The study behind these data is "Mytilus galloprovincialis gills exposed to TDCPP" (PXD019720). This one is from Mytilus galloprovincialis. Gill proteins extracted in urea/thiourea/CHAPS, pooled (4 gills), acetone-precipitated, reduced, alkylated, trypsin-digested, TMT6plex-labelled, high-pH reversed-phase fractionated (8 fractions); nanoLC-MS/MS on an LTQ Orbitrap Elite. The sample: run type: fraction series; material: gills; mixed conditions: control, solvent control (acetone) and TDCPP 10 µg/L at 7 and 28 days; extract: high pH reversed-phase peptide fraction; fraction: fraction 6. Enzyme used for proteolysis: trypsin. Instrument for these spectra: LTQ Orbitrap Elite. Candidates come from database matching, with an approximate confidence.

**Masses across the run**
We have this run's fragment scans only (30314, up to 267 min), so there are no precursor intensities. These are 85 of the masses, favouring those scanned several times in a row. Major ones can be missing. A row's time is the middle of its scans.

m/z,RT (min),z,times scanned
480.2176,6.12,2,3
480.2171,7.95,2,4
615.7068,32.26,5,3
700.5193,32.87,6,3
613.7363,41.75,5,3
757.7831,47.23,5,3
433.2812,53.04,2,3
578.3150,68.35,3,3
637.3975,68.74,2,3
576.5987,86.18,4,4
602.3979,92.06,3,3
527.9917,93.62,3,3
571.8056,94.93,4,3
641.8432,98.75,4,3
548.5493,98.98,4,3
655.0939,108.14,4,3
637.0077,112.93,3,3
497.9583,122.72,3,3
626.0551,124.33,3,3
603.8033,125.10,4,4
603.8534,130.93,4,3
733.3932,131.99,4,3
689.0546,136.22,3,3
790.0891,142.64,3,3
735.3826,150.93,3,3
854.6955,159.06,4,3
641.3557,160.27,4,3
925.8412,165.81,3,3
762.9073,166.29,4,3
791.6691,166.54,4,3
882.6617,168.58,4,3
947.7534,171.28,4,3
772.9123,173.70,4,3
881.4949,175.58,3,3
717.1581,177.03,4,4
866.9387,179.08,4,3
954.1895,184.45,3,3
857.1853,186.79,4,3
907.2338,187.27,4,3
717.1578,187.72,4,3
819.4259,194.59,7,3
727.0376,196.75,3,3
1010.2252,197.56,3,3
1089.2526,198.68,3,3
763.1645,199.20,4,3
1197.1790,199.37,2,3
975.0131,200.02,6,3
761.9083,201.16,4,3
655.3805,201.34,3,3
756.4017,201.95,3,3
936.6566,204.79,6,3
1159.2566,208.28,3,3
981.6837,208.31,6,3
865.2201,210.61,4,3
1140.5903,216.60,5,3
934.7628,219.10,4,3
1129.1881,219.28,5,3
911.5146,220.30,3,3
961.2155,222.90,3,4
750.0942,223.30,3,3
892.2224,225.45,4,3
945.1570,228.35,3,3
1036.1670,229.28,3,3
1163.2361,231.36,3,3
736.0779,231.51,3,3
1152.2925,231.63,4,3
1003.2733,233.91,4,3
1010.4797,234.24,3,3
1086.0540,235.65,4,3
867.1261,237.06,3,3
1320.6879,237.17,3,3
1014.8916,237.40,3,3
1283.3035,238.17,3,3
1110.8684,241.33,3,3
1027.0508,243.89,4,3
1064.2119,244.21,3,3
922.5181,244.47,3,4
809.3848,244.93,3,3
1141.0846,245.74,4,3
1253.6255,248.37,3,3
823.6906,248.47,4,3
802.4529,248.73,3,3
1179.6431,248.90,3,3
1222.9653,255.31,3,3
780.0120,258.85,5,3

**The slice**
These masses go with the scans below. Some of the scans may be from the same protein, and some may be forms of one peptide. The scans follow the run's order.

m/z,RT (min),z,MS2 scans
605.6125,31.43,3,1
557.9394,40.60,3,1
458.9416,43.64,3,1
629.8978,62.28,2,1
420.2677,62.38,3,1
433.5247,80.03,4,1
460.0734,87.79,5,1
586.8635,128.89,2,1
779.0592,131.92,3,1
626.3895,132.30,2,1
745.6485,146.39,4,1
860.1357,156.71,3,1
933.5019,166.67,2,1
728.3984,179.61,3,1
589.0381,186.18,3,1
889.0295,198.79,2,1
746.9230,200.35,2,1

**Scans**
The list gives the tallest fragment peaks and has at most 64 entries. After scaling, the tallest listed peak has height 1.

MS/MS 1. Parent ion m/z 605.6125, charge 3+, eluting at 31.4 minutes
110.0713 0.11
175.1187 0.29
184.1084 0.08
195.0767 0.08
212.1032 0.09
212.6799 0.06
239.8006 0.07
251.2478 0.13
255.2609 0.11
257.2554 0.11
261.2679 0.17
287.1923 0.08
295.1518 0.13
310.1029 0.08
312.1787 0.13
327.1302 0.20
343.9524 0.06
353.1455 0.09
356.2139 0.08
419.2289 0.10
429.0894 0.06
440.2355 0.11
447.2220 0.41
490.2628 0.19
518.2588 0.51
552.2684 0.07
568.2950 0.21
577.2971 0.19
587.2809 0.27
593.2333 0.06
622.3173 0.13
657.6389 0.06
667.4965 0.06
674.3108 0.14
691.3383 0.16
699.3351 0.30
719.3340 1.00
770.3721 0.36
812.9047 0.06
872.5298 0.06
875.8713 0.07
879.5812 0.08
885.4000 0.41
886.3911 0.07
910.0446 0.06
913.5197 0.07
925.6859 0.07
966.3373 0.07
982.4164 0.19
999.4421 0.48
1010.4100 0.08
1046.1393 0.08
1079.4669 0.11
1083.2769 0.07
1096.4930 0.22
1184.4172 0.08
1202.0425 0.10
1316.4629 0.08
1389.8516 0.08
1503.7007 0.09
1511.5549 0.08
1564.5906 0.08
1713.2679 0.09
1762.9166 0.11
Best match: (+229.16)-GC(+57.02)ASNPNDAMQQHR
P(correct): 0.99
Other possibilities: -
Peak identities:
| m/z | ion |
|---|---|
| 110.0713 | immonium H |
| 175.1187 | y1 |
| 184.1084 | int NP-CO |
| 212.1032 | int NP |
| 287.1923 | b1 |
| 295.1518 | y2-NH3 |
| 312.1787 | y2 |
| 327.1302 | int PND |
| 419.2289 | a2 |
| 440.2355 | y3 |
| 447.2220 | b2 |
| 490.2628 | a3 |
| 518.2588 | b3 |
| 568.2950 | y4 |
| 587.2809 | b4-H2O |
| 691.3383 | a5 |
| 699.3351 | y5 |
| 719.3340 | b5 |
| 770.3721 | y6 |
| 885.4000 | y7 |
| 982.4164 | y8-NH3 |
| 999.4421 | y8 |
| 1079.4669 | y9-NH3 |
| 1096.4930 | y9 |

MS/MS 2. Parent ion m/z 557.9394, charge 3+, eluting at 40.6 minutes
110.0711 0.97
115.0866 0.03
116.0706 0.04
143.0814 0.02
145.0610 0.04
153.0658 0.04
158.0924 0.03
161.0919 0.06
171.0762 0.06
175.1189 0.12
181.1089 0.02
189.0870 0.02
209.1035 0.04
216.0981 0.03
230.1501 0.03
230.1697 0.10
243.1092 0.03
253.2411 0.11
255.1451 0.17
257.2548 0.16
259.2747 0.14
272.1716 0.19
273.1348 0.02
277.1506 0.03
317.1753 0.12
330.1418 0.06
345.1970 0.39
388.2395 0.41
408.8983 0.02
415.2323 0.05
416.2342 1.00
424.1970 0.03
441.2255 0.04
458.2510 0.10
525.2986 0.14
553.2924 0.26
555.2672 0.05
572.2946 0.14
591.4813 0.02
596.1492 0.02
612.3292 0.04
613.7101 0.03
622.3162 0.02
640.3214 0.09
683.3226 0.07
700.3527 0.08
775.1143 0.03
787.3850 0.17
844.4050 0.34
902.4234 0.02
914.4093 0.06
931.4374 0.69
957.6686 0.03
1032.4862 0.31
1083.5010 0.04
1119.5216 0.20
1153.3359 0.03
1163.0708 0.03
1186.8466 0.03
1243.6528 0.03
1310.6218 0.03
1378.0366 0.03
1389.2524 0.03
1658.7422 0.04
Best match: (+229.16)-DAHSTSGSQNWPR
P(correct): 0.99
Other possibilities: -
Peak identities:
| m/z | ion |
|---|---|
| 110.0711 | immonium H |
| 145.0610 | int SG |
| 158.0924 | y1-NH3 |
| 161.0919 | int ST-CO |
| 171.0762 | int ST-H2O |
| 175.1189 | y1 |
| 181.1089 | int AH-CO |
| 189.0870 | int ST |
| 209.1035 | int AH |
| 216.0981 | int SQ |
| 230.1697 | cleaved tag |
| 243.1092 | int QN |
| 255.1451 | y2-NH3 |
| 272.1716 | y2 |
| 277.1506 | b3 2+ |
| 330.1418 | int SQN |
| 345.1970 | b1 |
| 388.2395 | a2 |
| 416.2342 | b2 |
| 441.2255 | y3-NH3 |
| 458.2510 | y3 |
| 525.2986 | a3 |
| 553.2924 | b3 |
| 555.2672 | y4-NH3 |
| 572.2946 | y4 |
| 612.3292 | a4 |
| 622.3162 | b4-H2O |
| 640.3214 | b4 |
| 683.3226 | y5-NH3 |
| 700.3527 | y5 |
| 787.3850 | y6 |
| 844.4050 | y7 |
| 914.4093 | y8-NH3 |
| 931.4374 | y8 |
| 1032.4862 | y9 |
| 1119.5216 | y10 |

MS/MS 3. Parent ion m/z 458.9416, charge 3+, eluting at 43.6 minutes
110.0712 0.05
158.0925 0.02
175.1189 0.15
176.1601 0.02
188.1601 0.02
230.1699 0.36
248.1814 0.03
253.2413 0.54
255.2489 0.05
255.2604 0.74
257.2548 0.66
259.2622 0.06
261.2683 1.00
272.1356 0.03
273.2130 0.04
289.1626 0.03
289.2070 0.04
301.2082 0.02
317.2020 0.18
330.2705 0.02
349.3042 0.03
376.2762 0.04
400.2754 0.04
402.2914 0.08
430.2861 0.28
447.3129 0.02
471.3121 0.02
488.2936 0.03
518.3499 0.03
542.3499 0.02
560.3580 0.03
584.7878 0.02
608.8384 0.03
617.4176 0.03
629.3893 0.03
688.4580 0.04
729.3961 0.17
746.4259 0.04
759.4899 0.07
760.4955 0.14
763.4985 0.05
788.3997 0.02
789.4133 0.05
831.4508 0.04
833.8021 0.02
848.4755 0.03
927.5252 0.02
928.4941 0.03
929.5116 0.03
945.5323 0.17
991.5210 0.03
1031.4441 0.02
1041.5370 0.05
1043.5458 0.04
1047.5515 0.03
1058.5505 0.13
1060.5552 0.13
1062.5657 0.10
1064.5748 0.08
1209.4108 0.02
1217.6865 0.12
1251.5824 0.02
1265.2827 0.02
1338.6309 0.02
Best match: (+229.16)-SLPSDK(+229.16)NR
P(correct): 0.99
Other possibilities: -
Peak identities:
| m/z | ion |
|---|---|
| 158.0925 | y1-NH3 |
| 175.1189 | y1 |
| 230.1699 | cleaved tag |
| 272.1356 | y2-NH3 |
| 289.1626 | y2 |
| 289.2070 | a1 |
| 317.2020 | b1 |
| 402.2914 | a2 |
| 430.2861 | b2 |
| 629.3893 | y3-NH3 |
| 729.3961 | b5 |
| 831.4508 | y5-NH3 |
| 848.4755 | y5 |
| 927.5252 | y6-H2O |
| 945.5323 | y6 |

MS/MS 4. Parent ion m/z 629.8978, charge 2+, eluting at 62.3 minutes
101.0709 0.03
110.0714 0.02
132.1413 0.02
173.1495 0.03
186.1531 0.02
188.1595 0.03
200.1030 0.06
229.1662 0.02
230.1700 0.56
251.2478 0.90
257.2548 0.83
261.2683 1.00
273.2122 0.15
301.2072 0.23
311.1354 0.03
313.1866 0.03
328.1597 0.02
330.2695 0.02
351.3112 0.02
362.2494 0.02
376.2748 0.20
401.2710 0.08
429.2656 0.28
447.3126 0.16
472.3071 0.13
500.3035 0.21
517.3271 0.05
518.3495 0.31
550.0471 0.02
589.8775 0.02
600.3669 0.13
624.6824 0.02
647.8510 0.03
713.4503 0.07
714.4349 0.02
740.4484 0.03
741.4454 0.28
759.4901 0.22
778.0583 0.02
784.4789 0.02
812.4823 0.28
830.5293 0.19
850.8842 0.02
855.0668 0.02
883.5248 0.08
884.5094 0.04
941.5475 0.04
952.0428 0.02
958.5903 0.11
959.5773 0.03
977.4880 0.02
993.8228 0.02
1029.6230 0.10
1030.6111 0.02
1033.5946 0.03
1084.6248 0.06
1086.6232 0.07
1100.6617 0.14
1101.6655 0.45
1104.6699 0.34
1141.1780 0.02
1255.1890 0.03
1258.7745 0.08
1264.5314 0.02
Best match: (+229.16)-AQAQIAAK(+229.16)
P(correct): 0.99
Other possibilities: -
Peak identities:
| m/z | ion |
|---|---|
| 101.0709 | immonium Q |
| 230.1700 | cleaved tag |
| 273.2122 | a1 |
| 301.2072 | b1 |
| 313.1866 | int AQI |
| 328.1597 | int QAQ |
| 376.2748 | y1 |
| 401.2710 | a2 |
| 429.2656 | b2 |
| 447.3126 | y2 |
| 472.3071 | a3 |
| 500.3035 | b3 |
| 518.3495 | y3 |
| 713.4503 | a5 |
| 741.4454 | b5 |
| 759.4901 | y5 |
| 812.4823 | b6 |
| 830.5293 | y6 |
| 883.5248 | b7 |
| 958.5903 | y7 |

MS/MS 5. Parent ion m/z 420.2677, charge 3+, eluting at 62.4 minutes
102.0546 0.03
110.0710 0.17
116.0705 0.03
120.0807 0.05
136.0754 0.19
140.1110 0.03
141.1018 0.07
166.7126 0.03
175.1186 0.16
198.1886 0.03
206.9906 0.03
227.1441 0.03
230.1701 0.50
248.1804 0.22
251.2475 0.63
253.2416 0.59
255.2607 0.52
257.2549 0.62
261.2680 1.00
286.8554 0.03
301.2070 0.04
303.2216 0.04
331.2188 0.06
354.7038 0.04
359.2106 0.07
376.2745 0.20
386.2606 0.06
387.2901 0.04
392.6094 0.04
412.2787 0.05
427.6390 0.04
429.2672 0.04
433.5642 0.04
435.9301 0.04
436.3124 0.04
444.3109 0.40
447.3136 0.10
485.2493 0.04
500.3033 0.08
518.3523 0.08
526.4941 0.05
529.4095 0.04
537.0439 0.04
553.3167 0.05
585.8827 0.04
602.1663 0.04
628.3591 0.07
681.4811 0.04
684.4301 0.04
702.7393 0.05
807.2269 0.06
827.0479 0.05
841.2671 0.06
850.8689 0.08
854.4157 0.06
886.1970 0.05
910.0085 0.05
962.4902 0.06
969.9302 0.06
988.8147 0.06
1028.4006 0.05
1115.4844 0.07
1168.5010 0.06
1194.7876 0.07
The same neutral mass as scan 4, at another charge and at about the same time. Recurring here: scan 4's b1, b2, b3, y1, y2 and y3.
Best match: (+229.16)-AQAQIAAK(+229.16)
P(correct): 0.90
Other possibilities: -
Peak identities:
| m/z | ion |
|---|---|
| 230.1701 | cleaved tag |
| 301.2070 | b1 |
| 376.2745 | y1 |
| 429.2672 | b2 |
| 447.3136 | y2 |
| 500.3033 | b3 |
| 518.3523 | y3 |
| 628.3591 | b4 |

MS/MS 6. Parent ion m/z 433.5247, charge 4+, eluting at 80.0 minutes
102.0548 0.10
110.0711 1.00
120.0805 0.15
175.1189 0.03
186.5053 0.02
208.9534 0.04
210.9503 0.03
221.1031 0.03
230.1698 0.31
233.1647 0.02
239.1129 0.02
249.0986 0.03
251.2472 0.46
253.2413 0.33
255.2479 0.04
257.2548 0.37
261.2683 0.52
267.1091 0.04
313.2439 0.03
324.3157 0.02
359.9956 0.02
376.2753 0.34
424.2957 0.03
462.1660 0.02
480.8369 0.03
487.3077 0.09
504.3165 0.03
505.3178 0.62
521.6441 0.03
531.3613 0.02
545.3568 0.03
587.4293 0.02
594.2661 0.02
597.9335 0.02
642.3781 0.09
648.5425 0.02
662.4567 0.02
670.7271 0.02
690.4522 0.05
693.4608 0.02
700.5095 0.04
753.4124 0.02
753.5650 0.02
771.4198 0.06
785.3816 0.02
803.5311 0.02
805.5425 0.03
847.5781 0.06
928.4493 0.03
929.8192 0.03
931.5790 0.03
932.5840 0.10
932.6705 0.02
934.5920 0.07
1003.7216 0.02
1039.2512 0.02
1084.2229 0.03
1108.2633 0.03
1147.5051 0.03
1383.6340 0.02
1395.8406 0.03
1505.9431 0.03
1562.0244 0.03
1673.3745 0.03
Best match: (+229.16)-K(+229.16)IFLEHEK(+229.16)
P(correct): 0.99
Other possibilities: -
Peak identities:
| m/z | ion |
|---|---|
| 102.0548 | immonium E |
| 110.0711 | immonium H |
| 120.0805 | immonium F |
| 230.1698 | cleaved tag |
| 239.1129 | int EH-CO |
| 249.0986 | int EH-H2O |
| 267.1091 | int EH |
| 376.2753 | y1 |
| 424.2957 | b3 2+ |
| 480.8369 | b4 2+ |
| 487.3077 | y2-H2O |
| 505.3178 | y2 |
| 545.3568 | b5 2+ |
| 587.4293 | b1 |
| 642.3781 | y3 |
| 700.5095 | b2 |
| 753.4124 | y4-H2O |
| 771.4198 | y4 |
| 847.5781 | b3 |

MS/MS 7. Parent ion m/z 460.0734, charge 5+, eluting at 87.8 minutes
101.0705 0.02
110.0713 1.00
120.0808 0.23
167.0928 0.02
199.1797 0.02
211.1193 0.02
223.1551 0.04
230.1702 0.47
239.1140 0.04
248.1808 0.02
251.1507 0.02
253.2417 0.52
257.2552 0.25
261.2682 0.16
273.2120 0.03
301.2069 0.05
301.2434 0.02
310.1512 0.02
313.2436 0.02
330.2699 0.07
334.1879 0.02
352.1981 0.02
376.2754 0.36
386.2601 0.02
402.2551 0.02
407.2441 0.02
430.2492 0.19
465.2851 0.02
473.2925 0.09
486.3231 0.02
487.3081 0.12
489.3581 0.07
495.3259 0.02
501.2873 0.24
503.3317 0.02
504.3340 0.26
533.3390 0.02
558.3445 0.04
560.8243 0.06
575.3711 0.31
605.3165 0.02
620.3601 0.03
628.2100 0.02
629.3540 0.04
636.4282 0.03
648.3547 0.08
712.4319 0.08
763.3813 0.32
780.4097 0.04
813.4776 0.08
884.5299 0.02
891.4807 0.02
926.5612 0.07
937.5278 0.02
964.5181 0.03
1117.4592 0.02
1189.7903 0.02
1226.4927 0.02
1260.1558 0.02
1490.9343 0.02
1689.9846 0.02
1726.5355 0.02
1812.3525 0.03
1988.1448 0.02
Best match: (+229.16)-AEAFDK(+229.16)HILTHAQK(+229.16)
P(correct): 0.99
Other possibilities: -
Peak identities:
| m/z | ion |
|---|---|
| 101.0705 | immonium Q |
| 110.0713 | immonium H |
| 120.0808 | immonium F |
| 211.1193 | int TH-CO |
| 223.1551 | int HI-CO |
| 230.1702 | cleaved tag |
| 239.1140 | int TH |
| 251.1507 | int HI |
| 273.2120 | a1 |
| 301.2069 | b1 |
| 310.1512 | int THA |
| 334.1879 | int LTH-H2O |
| 352.1981 | int LTH |
| 376.2754 | y1 |
| 402.2551 | a2 |
| 407.2441 | y5 2+ |
| 430.2492 | b2 |
| 465.2851 | int HILT |
| 473.2925 | a3 |
| 486.3231 | y2-H2O |
| 487.3081 | y2-NH3 |
| 495.3259 | int K(+229.16)H |
| 501.2873 | b3 |
| 504.3340 | y2 |
| 558.3445 | y3-NH3 |
| 560.8243 | b6 2+ |
| 575.3711 | y3 |
| 620.3601 | a4 |
| 629.3540 | b7 2+ |
| 648.3547 | b4 |
| 712.4319 | y4 |
| 763.3813 | b5 |
| 813.4776 | y5 |
| 926.5612 | y6 |

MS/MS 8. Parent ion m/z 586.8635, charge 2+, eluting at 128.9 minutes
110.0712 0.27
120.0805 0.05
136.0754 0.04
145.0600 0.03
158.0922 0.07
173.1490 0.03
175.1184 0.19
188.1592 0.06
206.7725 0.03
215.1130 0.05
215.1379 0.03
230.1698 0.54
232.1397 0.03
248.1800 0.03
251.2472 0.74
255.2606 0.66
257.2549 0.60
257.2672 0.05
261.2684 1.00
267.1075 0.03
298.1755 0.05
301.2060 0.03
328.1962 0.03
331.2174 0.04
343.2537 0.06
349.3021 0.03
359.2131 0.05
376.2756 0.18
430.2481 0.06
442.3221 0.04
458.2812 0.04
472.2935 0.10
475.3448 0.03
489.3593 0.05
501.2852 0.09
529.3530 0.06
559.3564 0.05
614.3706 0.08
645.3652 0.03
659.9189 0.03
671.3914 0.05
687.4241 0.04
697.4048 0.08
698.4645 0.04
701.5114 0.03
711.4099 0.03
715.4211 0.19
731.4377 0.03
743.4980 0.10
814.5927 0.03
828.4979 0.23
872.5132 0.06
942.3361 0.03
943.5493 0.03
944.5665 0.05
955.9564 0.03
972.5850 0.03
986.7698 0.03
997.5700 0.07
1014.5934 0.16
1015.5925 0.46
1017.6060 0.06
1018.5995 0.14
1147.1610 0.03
Best match: (+229.16)-AEALTLLGR
P(correct): 0.99
Other possibilities: -
Peak identities:
| m/z | ion |
|---|---|
| 158.0922 | y1-NH3 |
| 175.1184 | y1 |
| 215.1130 | y2-NH3 |
| 230.1698 | cleaved tag |
| 232.1397 | y2 |
| 301.2060 | b1 |
| 328.1962 | y3-NH3 |
| 430.2481 | b2 |
| 501.2852 | b3 |
| 559.3564 | y5 |
| 614.3706 | b4 |
| 687.4241 | a5 |
| 697.4048 | b5-H2O |
| 715.4211 | b5 |
| 828.4979 | b6 |
| 872.5132 | y8 |

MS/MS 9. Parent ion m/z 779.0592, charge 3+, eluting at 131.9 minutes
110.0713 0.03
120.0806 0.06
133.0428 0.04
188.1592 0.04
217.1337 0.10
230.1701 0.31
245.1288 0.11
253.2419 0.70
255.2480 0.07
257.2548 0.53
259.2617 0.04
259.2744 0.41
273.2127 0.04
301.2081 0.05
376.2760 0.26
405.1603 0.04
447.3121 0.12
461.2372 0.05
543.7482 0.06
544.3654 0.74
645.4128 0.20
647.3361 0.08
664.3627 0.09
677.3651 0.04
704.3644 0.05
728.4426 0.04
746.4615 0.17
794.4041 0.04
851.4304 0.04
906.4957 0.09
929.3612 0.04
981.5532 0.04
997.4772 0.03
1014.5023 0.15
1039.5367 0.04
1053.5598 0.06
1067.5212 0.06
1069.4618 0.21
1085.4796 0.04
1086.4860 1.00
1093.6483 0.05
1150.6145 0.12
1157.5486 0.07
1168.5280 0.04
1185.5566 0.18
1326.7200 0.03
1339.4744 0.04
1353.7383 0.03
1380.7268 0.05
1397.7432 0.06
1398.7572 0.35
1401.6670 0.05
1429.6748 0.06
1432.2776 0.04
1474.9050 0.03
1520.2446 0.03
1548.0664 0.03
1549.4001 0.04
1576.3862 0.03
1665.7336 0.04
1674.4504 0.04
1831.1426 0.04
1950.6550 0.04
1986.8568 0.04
Best match: (+229.16)-RYDFC(+57.02)DVPFC(+57.02)TTPAK(+229.16)
P(correct): 0.99
Other possibilities: -
Peak identities:
| m/z | ion |
|---|---|
| 120.0806 | immonium F |
| 133.0428 | immonium C(cam) |
| 217.1337 | int PF-CO |
| 230.1701 | cleaved tag |
| 245.1288 | int PF |
| 376.2760 | y1 |
| 405.1603 | int PFC(+57.02) |
| 447.3121 | y2 |
| 543.7482 | b6 2+ |
| 544.3654 | y3 |
| 645.4128 | y4 |
| 647.3361 | b3-NH3 |
| 664.3627 | b3 |
| 746.4615 | y5 |
| 794.4041 | b4-NH3 |
| 906.4957 | y6 |
| 1053.5598 | y7 |
| 1069.4618 | b6-NH3 |
| 1086.4860 | b6 |
| 1150.6145 | y8 |
| 1168.5280 | b7-NH3 |
| 1185.5566 | b7 |
| 1429.6748 | b9 |

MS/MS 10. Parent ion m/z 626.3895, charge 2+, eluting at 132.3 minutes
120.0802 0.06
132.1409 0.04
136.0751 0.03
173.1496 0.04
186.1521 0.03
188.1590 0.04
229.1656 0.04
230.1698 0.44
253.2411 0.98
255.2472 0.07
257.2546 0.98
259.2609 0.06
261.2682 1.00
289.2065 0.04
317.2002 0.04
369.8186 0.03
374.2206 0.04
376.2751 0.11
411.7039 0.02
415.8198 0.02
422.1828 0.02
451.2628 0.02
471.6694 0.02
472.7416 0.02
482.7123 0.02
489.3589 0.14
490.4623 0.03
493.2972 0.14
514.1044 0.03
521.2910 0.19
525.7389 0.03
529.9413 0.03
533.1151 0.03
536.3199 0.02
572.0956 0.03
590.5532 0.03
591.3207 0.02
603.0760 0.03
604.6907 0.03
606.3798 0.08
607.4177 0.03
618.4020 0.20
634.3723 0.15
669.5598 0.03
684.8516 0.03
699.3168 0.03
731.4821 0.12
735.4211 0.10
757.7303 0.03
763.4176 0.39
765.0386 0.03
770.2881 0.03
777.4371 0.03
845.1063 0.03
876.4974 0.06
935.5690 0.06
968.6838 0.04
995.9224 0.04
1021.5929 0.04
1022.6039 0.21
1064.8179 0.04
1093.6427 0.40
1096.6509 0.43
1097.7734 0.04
Best match: (+229.16)-SGFLELK(+229.16)
P(correct): 0.99
Other possibilities: -
Peak identities:
| m/z | ion |
|---|---|
| 120.0802 | immonium F |
| 230.1698 | cleaved tag |
| 289.2065 | a1 |
| 317.2002 | b1 |
| 374.2206 | b2 |
| 376.2751 | y1 |
| 489.3589 | y2 |
| 493.2972 | a3 |
| 521.2910 | b3 |
| 606.3798 | a4 |
| 618.4020 | y3 |
| 634.3723 | b4 |
| 731.4821 | y4 |
| 735.4211 | a5 |
| 763.4176 | b5 |
| 876.4974 | b6 |
| 935.5690 | y6 |

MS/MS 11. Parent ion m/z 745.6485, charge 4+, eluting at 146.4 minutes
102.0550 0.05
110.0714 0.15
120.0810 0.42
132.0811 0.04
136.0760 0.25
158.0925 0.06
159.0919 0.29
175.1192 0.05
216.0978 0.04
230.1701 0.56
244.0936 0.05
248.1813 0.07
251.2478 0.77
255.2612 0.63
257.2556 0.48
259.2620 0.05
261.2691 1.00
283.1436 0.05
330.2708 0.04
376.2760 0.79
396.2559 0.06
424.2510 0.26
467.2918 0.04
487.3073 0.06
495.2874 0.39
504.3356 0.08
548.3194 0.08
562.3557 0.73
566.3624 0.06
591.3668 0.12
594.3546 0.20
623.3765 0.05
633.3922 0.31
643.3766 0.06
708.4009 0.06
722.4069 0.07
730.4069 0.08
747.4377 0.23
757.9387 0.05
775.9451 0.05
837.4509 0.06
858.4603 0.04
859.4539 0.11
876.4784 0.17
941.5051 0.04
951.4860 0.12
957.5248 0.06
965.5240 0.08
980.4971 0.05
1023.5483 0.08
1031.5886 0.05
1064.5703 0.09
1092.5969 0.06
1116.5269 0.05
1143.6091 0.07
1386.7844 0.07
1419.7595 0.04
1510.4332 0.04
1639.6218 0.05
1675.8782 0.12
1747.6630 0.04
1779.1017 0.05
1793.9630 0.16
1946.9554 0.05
Best match: (+229.16)-GHAVNENLK(+229.16)EWGYFENAWK(+229.16)
P(correct): 0.99
Other possibilities: -
Peak identities:
| m/z | ion |
|---|---|
| 102.0550 | immonium E |
| 110.0714 | immonium H |
| 120.0810 | immonium F |
| 136.0760 | immonium Y |
| 159.0919 | immonium W |
| 216.0978 | int NE-CO |
| 230.1701 | cleaved tag |
| 244.0936 | int NE |
| 376.2760 | y1 |
| 396.2559 | a2 |
| 424.2510 | b2 |
| 467.2918 | a3 |
| 487.3073 | int K(+229.16)E |
| 495.2874 | b3 |
| 562.3557 | y2 |
| 566.3624 | a4 |
| 594.3546 | b4 |
| 633.3922 | y3 |
| 708.4009 | b5 |
| 730.4069 | y4-NH3 |
| 747.4377 | y4 |
| 775.9451 | b10 2+ |
| 858.4603 | y5-H2O |
| 859.4539 | y5-NH3 |
| 876.4784 | y5 |
| 951.4860 | b7 |
| 1023.5483 | y6 |
| 1064.5703 | b8 |
| 1793.9630 | b12 |

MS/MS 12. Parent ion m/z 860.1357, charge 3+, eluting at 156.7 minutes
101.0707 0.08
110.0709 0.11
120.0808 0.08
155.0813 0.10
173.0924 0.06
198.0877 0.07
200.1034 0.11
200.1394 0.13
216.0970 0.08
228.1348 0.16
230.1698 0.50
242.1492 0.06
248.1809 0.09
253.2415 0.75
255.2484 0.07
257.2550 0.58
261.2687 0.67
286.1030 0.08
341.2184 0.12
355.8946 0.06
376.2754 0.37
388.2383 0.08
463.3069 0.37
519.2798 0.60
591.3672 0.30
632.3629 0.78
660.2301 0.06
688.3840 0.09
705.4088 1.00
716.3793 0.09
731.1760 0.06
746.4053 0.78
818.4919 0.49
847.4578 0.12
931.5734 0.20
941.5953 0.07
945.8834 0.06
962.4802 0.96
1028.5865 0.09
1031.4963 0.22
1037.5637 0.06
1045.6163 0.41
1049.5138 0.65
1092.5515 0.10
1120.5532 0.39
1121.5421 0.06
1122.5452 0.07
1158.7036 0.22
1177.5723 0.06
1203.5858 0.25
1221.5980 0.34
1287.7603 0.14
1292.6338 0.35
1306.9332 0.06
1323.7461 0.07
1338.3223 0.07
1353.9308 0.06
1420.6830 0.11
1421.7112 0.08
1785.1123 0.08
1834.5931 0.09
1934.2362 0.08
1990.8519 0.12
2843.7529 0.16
Best match: (+229.16)-ASMLNTDSATAQLNLINQSK(+229.16)
P(correct): 0.99
Other possibilities: -
Peak identities:
| m/z | ion |
|---|---|
| 101.0707 | immonium Q |
| 155.0813 | int AT-H2O |
| 173.0924 | int AT |
| 198.0877 | int NT-H2O |
| 200.1034 | int AQ |
| 200.1394 | int LN-CO |
| 216.0970 | int NT |
| 228.1348 | int LN |
| 230.1698 | cleaved tag |
| 242.1492 | int QL |
| 341.2184 | int LNL |
| 376.2754 | y1 |
| 388.2383 | b2 |
| 463.3069 | y2 |
| 519.2798 | b3 |
| 591.3672 | y3 |
| 632.3629 | b4 |
| 688.3840 | y4-NH3 |
| 705.4088 | y4 |
| 746.4053 | b5 |
| 818.4919 | y5 |
| 847.4578 | b6 |
| 931.5734 | y6 |
| 962.4802 | b7 |
| 1028.5865 | y7-NH3 |
| 1031.4963 | b8-H2O |
| 1045.6163 | y7 |
| 1049.5138 | b8 |
| 1092.5515 | a9 |
| 1120.5532 | b9 |
| 1158.7036 | y8 |
| 1203.5858 | b10-H2O |
| 1221.5980 | b10 |
| 1292.6338 | b11 |
| 1420.6830 | b12 |

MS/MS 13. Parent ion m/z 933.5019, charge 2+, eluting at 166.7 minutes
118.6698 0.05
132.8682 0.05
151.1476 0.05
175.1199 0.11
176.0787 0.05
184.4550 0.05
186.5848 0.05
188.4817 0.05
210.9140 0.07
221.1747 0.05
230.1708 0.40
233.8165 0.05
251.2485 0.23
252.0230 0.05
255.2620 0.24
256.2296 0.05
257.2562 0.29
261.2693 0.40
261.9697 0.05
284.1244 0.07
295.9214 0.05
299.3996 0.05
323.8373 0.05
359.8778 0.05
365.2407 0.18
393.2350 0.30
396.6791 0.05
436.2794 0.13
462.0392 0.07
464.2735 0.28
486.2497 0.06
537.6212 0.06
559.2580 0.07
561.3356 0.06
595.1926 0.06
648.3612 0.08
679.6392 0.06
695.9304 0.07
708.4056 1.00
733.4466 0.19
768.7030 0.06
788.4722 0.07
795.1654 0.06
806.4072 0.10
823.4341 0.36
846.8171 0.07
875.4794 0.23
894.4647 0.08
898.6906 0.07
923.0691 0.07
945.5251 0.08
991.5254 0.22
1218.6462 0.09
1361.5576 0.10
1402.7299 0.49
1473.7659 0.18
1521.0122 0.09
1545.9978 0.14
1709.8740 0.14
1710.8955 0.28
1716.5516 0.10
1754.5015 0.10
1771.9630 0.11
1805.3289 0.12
Best match: (+229.16)-YAPSINPAN(+0.98)FTALTR
P(correct): 0.99
Other possibilities: -
Peak identities:
| m/z | ion |
|---|---|
| 175.1199 | y1 |
| 230.1708 | cleaved tag |
| 284.1244 | int PAN(+0.98) |
| 365.2407 | a1 |
| 393.2350 | b1 |
| 436.2794 | a2 |
| 464.2735 | b2 |
| 561.3356 | y5 |
| 648.3612 | b4 |
| 708.4056 | y6 |
| 806.4072 | y7-NH3 |
| 823.4341 | y7 |
| 875.4794 | b6 |
| 894.4647 | y8 |
| 991.5254 | y9 |
| 1218.6462 | y11 |
| 1402.7299 | y13 |
| 1473.7659 | y14 |

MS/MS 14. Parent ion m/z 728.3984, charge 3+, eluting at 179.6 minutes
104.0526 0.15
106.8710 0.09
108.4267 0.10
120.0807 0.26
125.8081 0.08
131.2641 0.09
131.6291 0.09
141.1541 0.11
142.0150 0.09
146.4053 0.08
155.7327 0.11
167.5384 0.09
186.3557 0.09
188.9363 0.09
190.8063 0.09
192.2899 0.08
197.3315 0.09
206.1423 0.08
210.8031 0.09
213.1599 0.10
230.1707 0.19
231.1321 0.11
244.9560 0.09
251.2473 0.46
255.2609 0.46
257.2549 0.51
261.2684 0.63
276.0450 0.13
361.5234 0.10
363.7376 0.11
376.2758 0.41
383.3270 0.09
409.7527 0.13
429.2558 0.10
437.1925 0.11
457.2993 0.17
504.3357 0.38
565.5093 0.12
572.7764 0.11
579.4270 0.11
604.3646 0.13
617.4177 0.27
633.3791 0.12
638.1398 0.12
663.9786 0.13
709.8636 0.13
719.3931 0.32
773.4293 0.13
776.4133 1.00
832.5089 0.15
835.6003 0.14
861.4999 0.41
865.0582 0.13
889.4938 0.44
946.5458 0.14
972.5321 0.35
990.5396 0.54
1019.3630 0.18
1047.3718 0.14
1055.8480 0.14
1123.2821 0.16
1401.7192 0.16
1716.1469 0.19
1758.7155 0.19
Best match: (+229.16)-NLFDGLTMTESQLQK(+229.16)
P(correct): 0.99
Other possibilities: -
Peak identities:
| m/z | ion |
|---|---|
| 104.0526 | immonium M |
| 120.0807 | immonium F |
| 230.1707 | cleaved tag |
| 376.2758 | y1 |
| 457.2993 | b2 |
| 504.3357 | y2 |
| 604.3646 | b3 |
| 617.4177 | y3 |
| 719.3931 | b4 |
| 776.4133 | b5 |
| 832.5089 | y5 |
| 861.4999 | a6 |
| 889.4938 | b6 |
| 972.5321 | b7-H2O |
| 990.5396 | b7 |

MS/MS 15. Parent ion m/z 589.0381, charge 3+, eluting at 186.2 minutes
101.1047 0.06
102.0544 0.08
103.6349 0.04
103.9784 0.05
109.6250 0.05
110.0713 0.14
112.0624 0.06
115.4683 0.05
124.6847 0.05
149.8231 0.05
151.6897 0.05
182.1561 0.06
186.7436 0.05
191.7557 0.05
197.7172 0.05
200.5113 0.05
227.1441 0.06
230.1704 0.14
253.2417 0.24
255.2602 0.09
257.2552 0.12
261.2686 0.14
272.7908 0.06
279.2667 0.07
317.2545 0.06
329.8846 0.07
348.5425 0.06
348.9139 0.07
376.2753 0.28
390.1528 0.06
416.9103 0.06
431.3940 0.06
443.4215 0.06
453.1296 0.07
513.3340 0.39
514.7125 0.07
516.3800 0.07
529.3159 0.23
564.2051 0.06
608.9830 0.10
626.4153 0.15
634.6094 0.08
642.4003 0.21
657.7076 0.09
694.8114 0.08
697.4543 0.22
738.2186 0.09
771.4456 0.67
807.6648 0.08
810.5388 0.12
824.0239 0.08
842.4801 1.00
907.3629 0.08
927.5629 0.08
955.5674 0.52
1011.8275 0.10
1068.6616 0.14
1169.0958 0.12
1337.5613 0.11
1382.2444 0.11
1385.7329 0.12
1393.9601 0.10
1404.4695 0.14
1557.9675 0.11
Best match: (+229.16)-LGEIEAILALHK(+229.16)
P(correct): 0.99
Other possibilities: -
Peak identities:
| m/z | ion |
|---|---|
| 102.0544 | immonium E |
| 110.0713 | immonium H |
| 230.1704 | cleaved tag |
| 376.2753 | y1 |
| 513.3340 | y2 |
| 529.3159 | b3 |
| 626.4153 | y3 |
| 642.4003 | b4 |
| 697.4543 | y4 |
| 771.4456 | b5 |
| 810.5388 | y5 |
| 842.4801 | b6 |
| 955.5674 | b7 |
| 1068.6616 | b8 |

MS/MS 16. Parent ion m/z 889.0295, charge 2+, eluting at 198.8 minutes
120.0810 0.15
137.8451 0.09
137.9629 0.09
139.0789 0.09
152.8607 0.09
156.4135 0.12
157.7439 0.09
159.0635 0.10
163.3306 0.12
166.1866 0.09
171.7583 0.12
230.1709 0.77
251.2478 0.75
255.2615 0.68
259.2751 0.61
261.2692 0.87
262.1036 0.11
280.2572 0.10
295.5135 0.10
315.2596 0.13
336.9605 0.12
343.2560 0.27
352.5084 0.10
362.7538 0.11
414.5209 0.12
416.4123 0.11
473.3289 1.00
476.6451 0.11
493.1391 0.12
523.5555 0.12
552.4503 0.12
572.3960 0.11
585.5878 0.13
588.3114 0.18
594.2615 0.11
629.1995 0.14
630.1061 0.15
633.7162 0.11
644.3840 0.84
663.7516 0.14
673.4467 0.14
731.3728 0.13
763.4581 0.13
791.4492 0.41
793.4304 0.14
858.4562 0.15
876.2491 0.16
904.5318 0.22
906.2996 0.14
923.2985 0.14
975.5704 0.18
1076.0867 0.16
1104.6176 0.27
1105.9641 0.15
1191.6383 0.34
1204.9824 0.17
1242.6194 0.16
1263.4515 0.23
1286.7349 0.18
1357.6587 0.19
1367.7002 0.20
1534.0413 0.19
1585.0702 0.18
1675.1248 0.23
Best match: (+229.16)-LVSDFLAESLPK(+229.16)
P(correct): 0.99
Other possibilities: -
Peak identities:
| m/z | ion |
|---|---|
| 120.0810 | immonium F |
| 230.1709 | cleaved tag |
| 315.2596 | a1 |
| 343.2560 | b1 |
| 473.3289 | y2 |
| 644.3840 | b4 |
| 673.4467 | y4 |
| 763.4581 | a5 |
| 791.4492 | b5 |
| 904.5318 | b6 |
| 975.5704 | b7 |
| 1104.6176 | b8 |
| 1191.6383 | b9 |
| 1286.7349 | b10-H2O |

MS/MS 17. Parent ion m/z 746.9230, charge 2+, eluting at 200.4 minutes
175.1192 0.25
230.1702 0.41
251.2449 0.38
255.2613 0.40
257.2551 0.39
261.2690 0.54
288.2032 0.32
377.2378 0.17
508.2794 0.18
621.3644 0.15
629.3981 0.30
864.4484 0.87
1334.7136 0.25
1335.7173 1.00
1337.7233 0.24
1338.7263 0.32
Best match: (+229.16)-FMLQDVLELR
P(correct): 0.99
Other possibilities: -
Peak identities:
| m/z | ion |
|---|---|
| 175.1192 | y1 |
| 230.1702 | cleaved tag |
| 288.2032 | y2 |
| 377.2378 | b1 |
| 508.2794 | b2 |
| 621.3644 | b3 |
| 629.3981 | y5 |
| 864.4484 | b5 |

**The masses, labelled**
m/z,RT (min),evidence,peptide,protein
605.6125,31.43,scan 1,(+229.16)-GC(+57.02)ASNPNDAMQQHR,Talin (A0A8B6F0P5)
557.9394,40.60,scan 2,(+229.16)-DAHSTSGSQNWPR,apelB
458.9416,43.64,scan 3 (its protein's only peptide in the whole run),(+229.16)-SLPSDK(+229.16)NR,60S ribosomal protein L18a (A0A8B6F3Z0) (rests on one peptide)
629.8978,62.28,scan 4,(+229.16)-AQAQIAAK(+229.16),Malate dehydrogenase (Q3S892)
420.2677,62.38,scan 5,(+229.16)-AQAQIAAK(+229.16),Malate dehydrogenase (Q3S892)
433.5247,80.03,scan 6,(+229.16)-K(+229.16)IFLEHEK(+229.16),Talin (A0A8B6F0P5)
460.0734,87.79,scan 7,(+229.16)-AEAFDK(+229.16)HILTHAQK(+229.16),Metalloendopeptidase (A0A8B6HP21)
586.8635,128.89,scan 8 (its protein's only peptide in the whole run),(+229.16)-AEALTLLGR,DnaJ homolog subfamily C member 7 (A0A8B6FTQ0) (rests on one peptide)
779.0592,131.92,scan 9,(+229.16)-RYDFC(+57.02)DVPFC(+57.02)TTPAK(+229.16),Metalloendopeptidase (A0A8B6HP21)
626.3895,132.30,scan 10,(+229.16)-SGFLELK(+229.16),Talin (A0A8B6F0P5)
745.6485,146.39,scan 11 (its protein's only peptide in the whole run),(+229.16)-GHAVNENLK(+229.16)EWGYFENAWK(+229.16),ADP-ribosylhydrolase ARH1 (A0A8B6D5M1) (rests on one peptide)
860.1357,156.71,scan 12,(+229.16)-ASMLNTDSATAQLNLINQSK(+229.16),Talin (A0A8B6F0P5)
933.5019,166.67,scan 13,(+229.16)-YAPSINPAN(+0.98)FTALTR,Malate dehydrogenase (Q3S892)
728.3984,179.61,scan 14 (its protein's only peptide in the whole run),(+229.16)-NLFDGLTMTESQLQK(+229.16),GrpE protein homolog (A0A8B6D5P6) (rests on one peptide)
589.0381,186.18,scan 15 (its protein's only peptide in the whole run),(+229.16)-LGEIEAILALHK(+229.16),EF-hand domain-containing protein (A0A8B6BKK7) (rests on one peptide)
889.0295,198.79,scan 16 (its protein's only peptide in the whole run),(+229.16)-LVSDFLAESLPK(+229.16),Zinc finger RNA-binding protein (A0A8B6FFE1) (rests on one peptide)
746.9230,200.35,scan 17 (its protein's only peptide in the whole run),(+229.16)-FMLQDVLELR,eIF4G (A0A140D2S1) (rests on one peptide)

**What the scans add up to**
- Scans 1, 6, 10 and 12: 4 peptides of Talin (MGAL_10B081162, A0A8B6F0P5). These scans cover residues 260-266, 282-289, 890-903 and 985-1004 of its 1510 residues.
- Scans 4, 5 and 13: 2 peptides of Malate dehydrogenase (MGAL_10B049307, Q3S892). These scans cover residues 143-157 and 163-170 of its 333 residues.
- Scans 7 and 9: 2 peptides of Metalloendopeptidase (MGAL_10B021822, A0A8B6HP21). These scans cover residues 113-126 and 1010-1024 of its 1432 residues.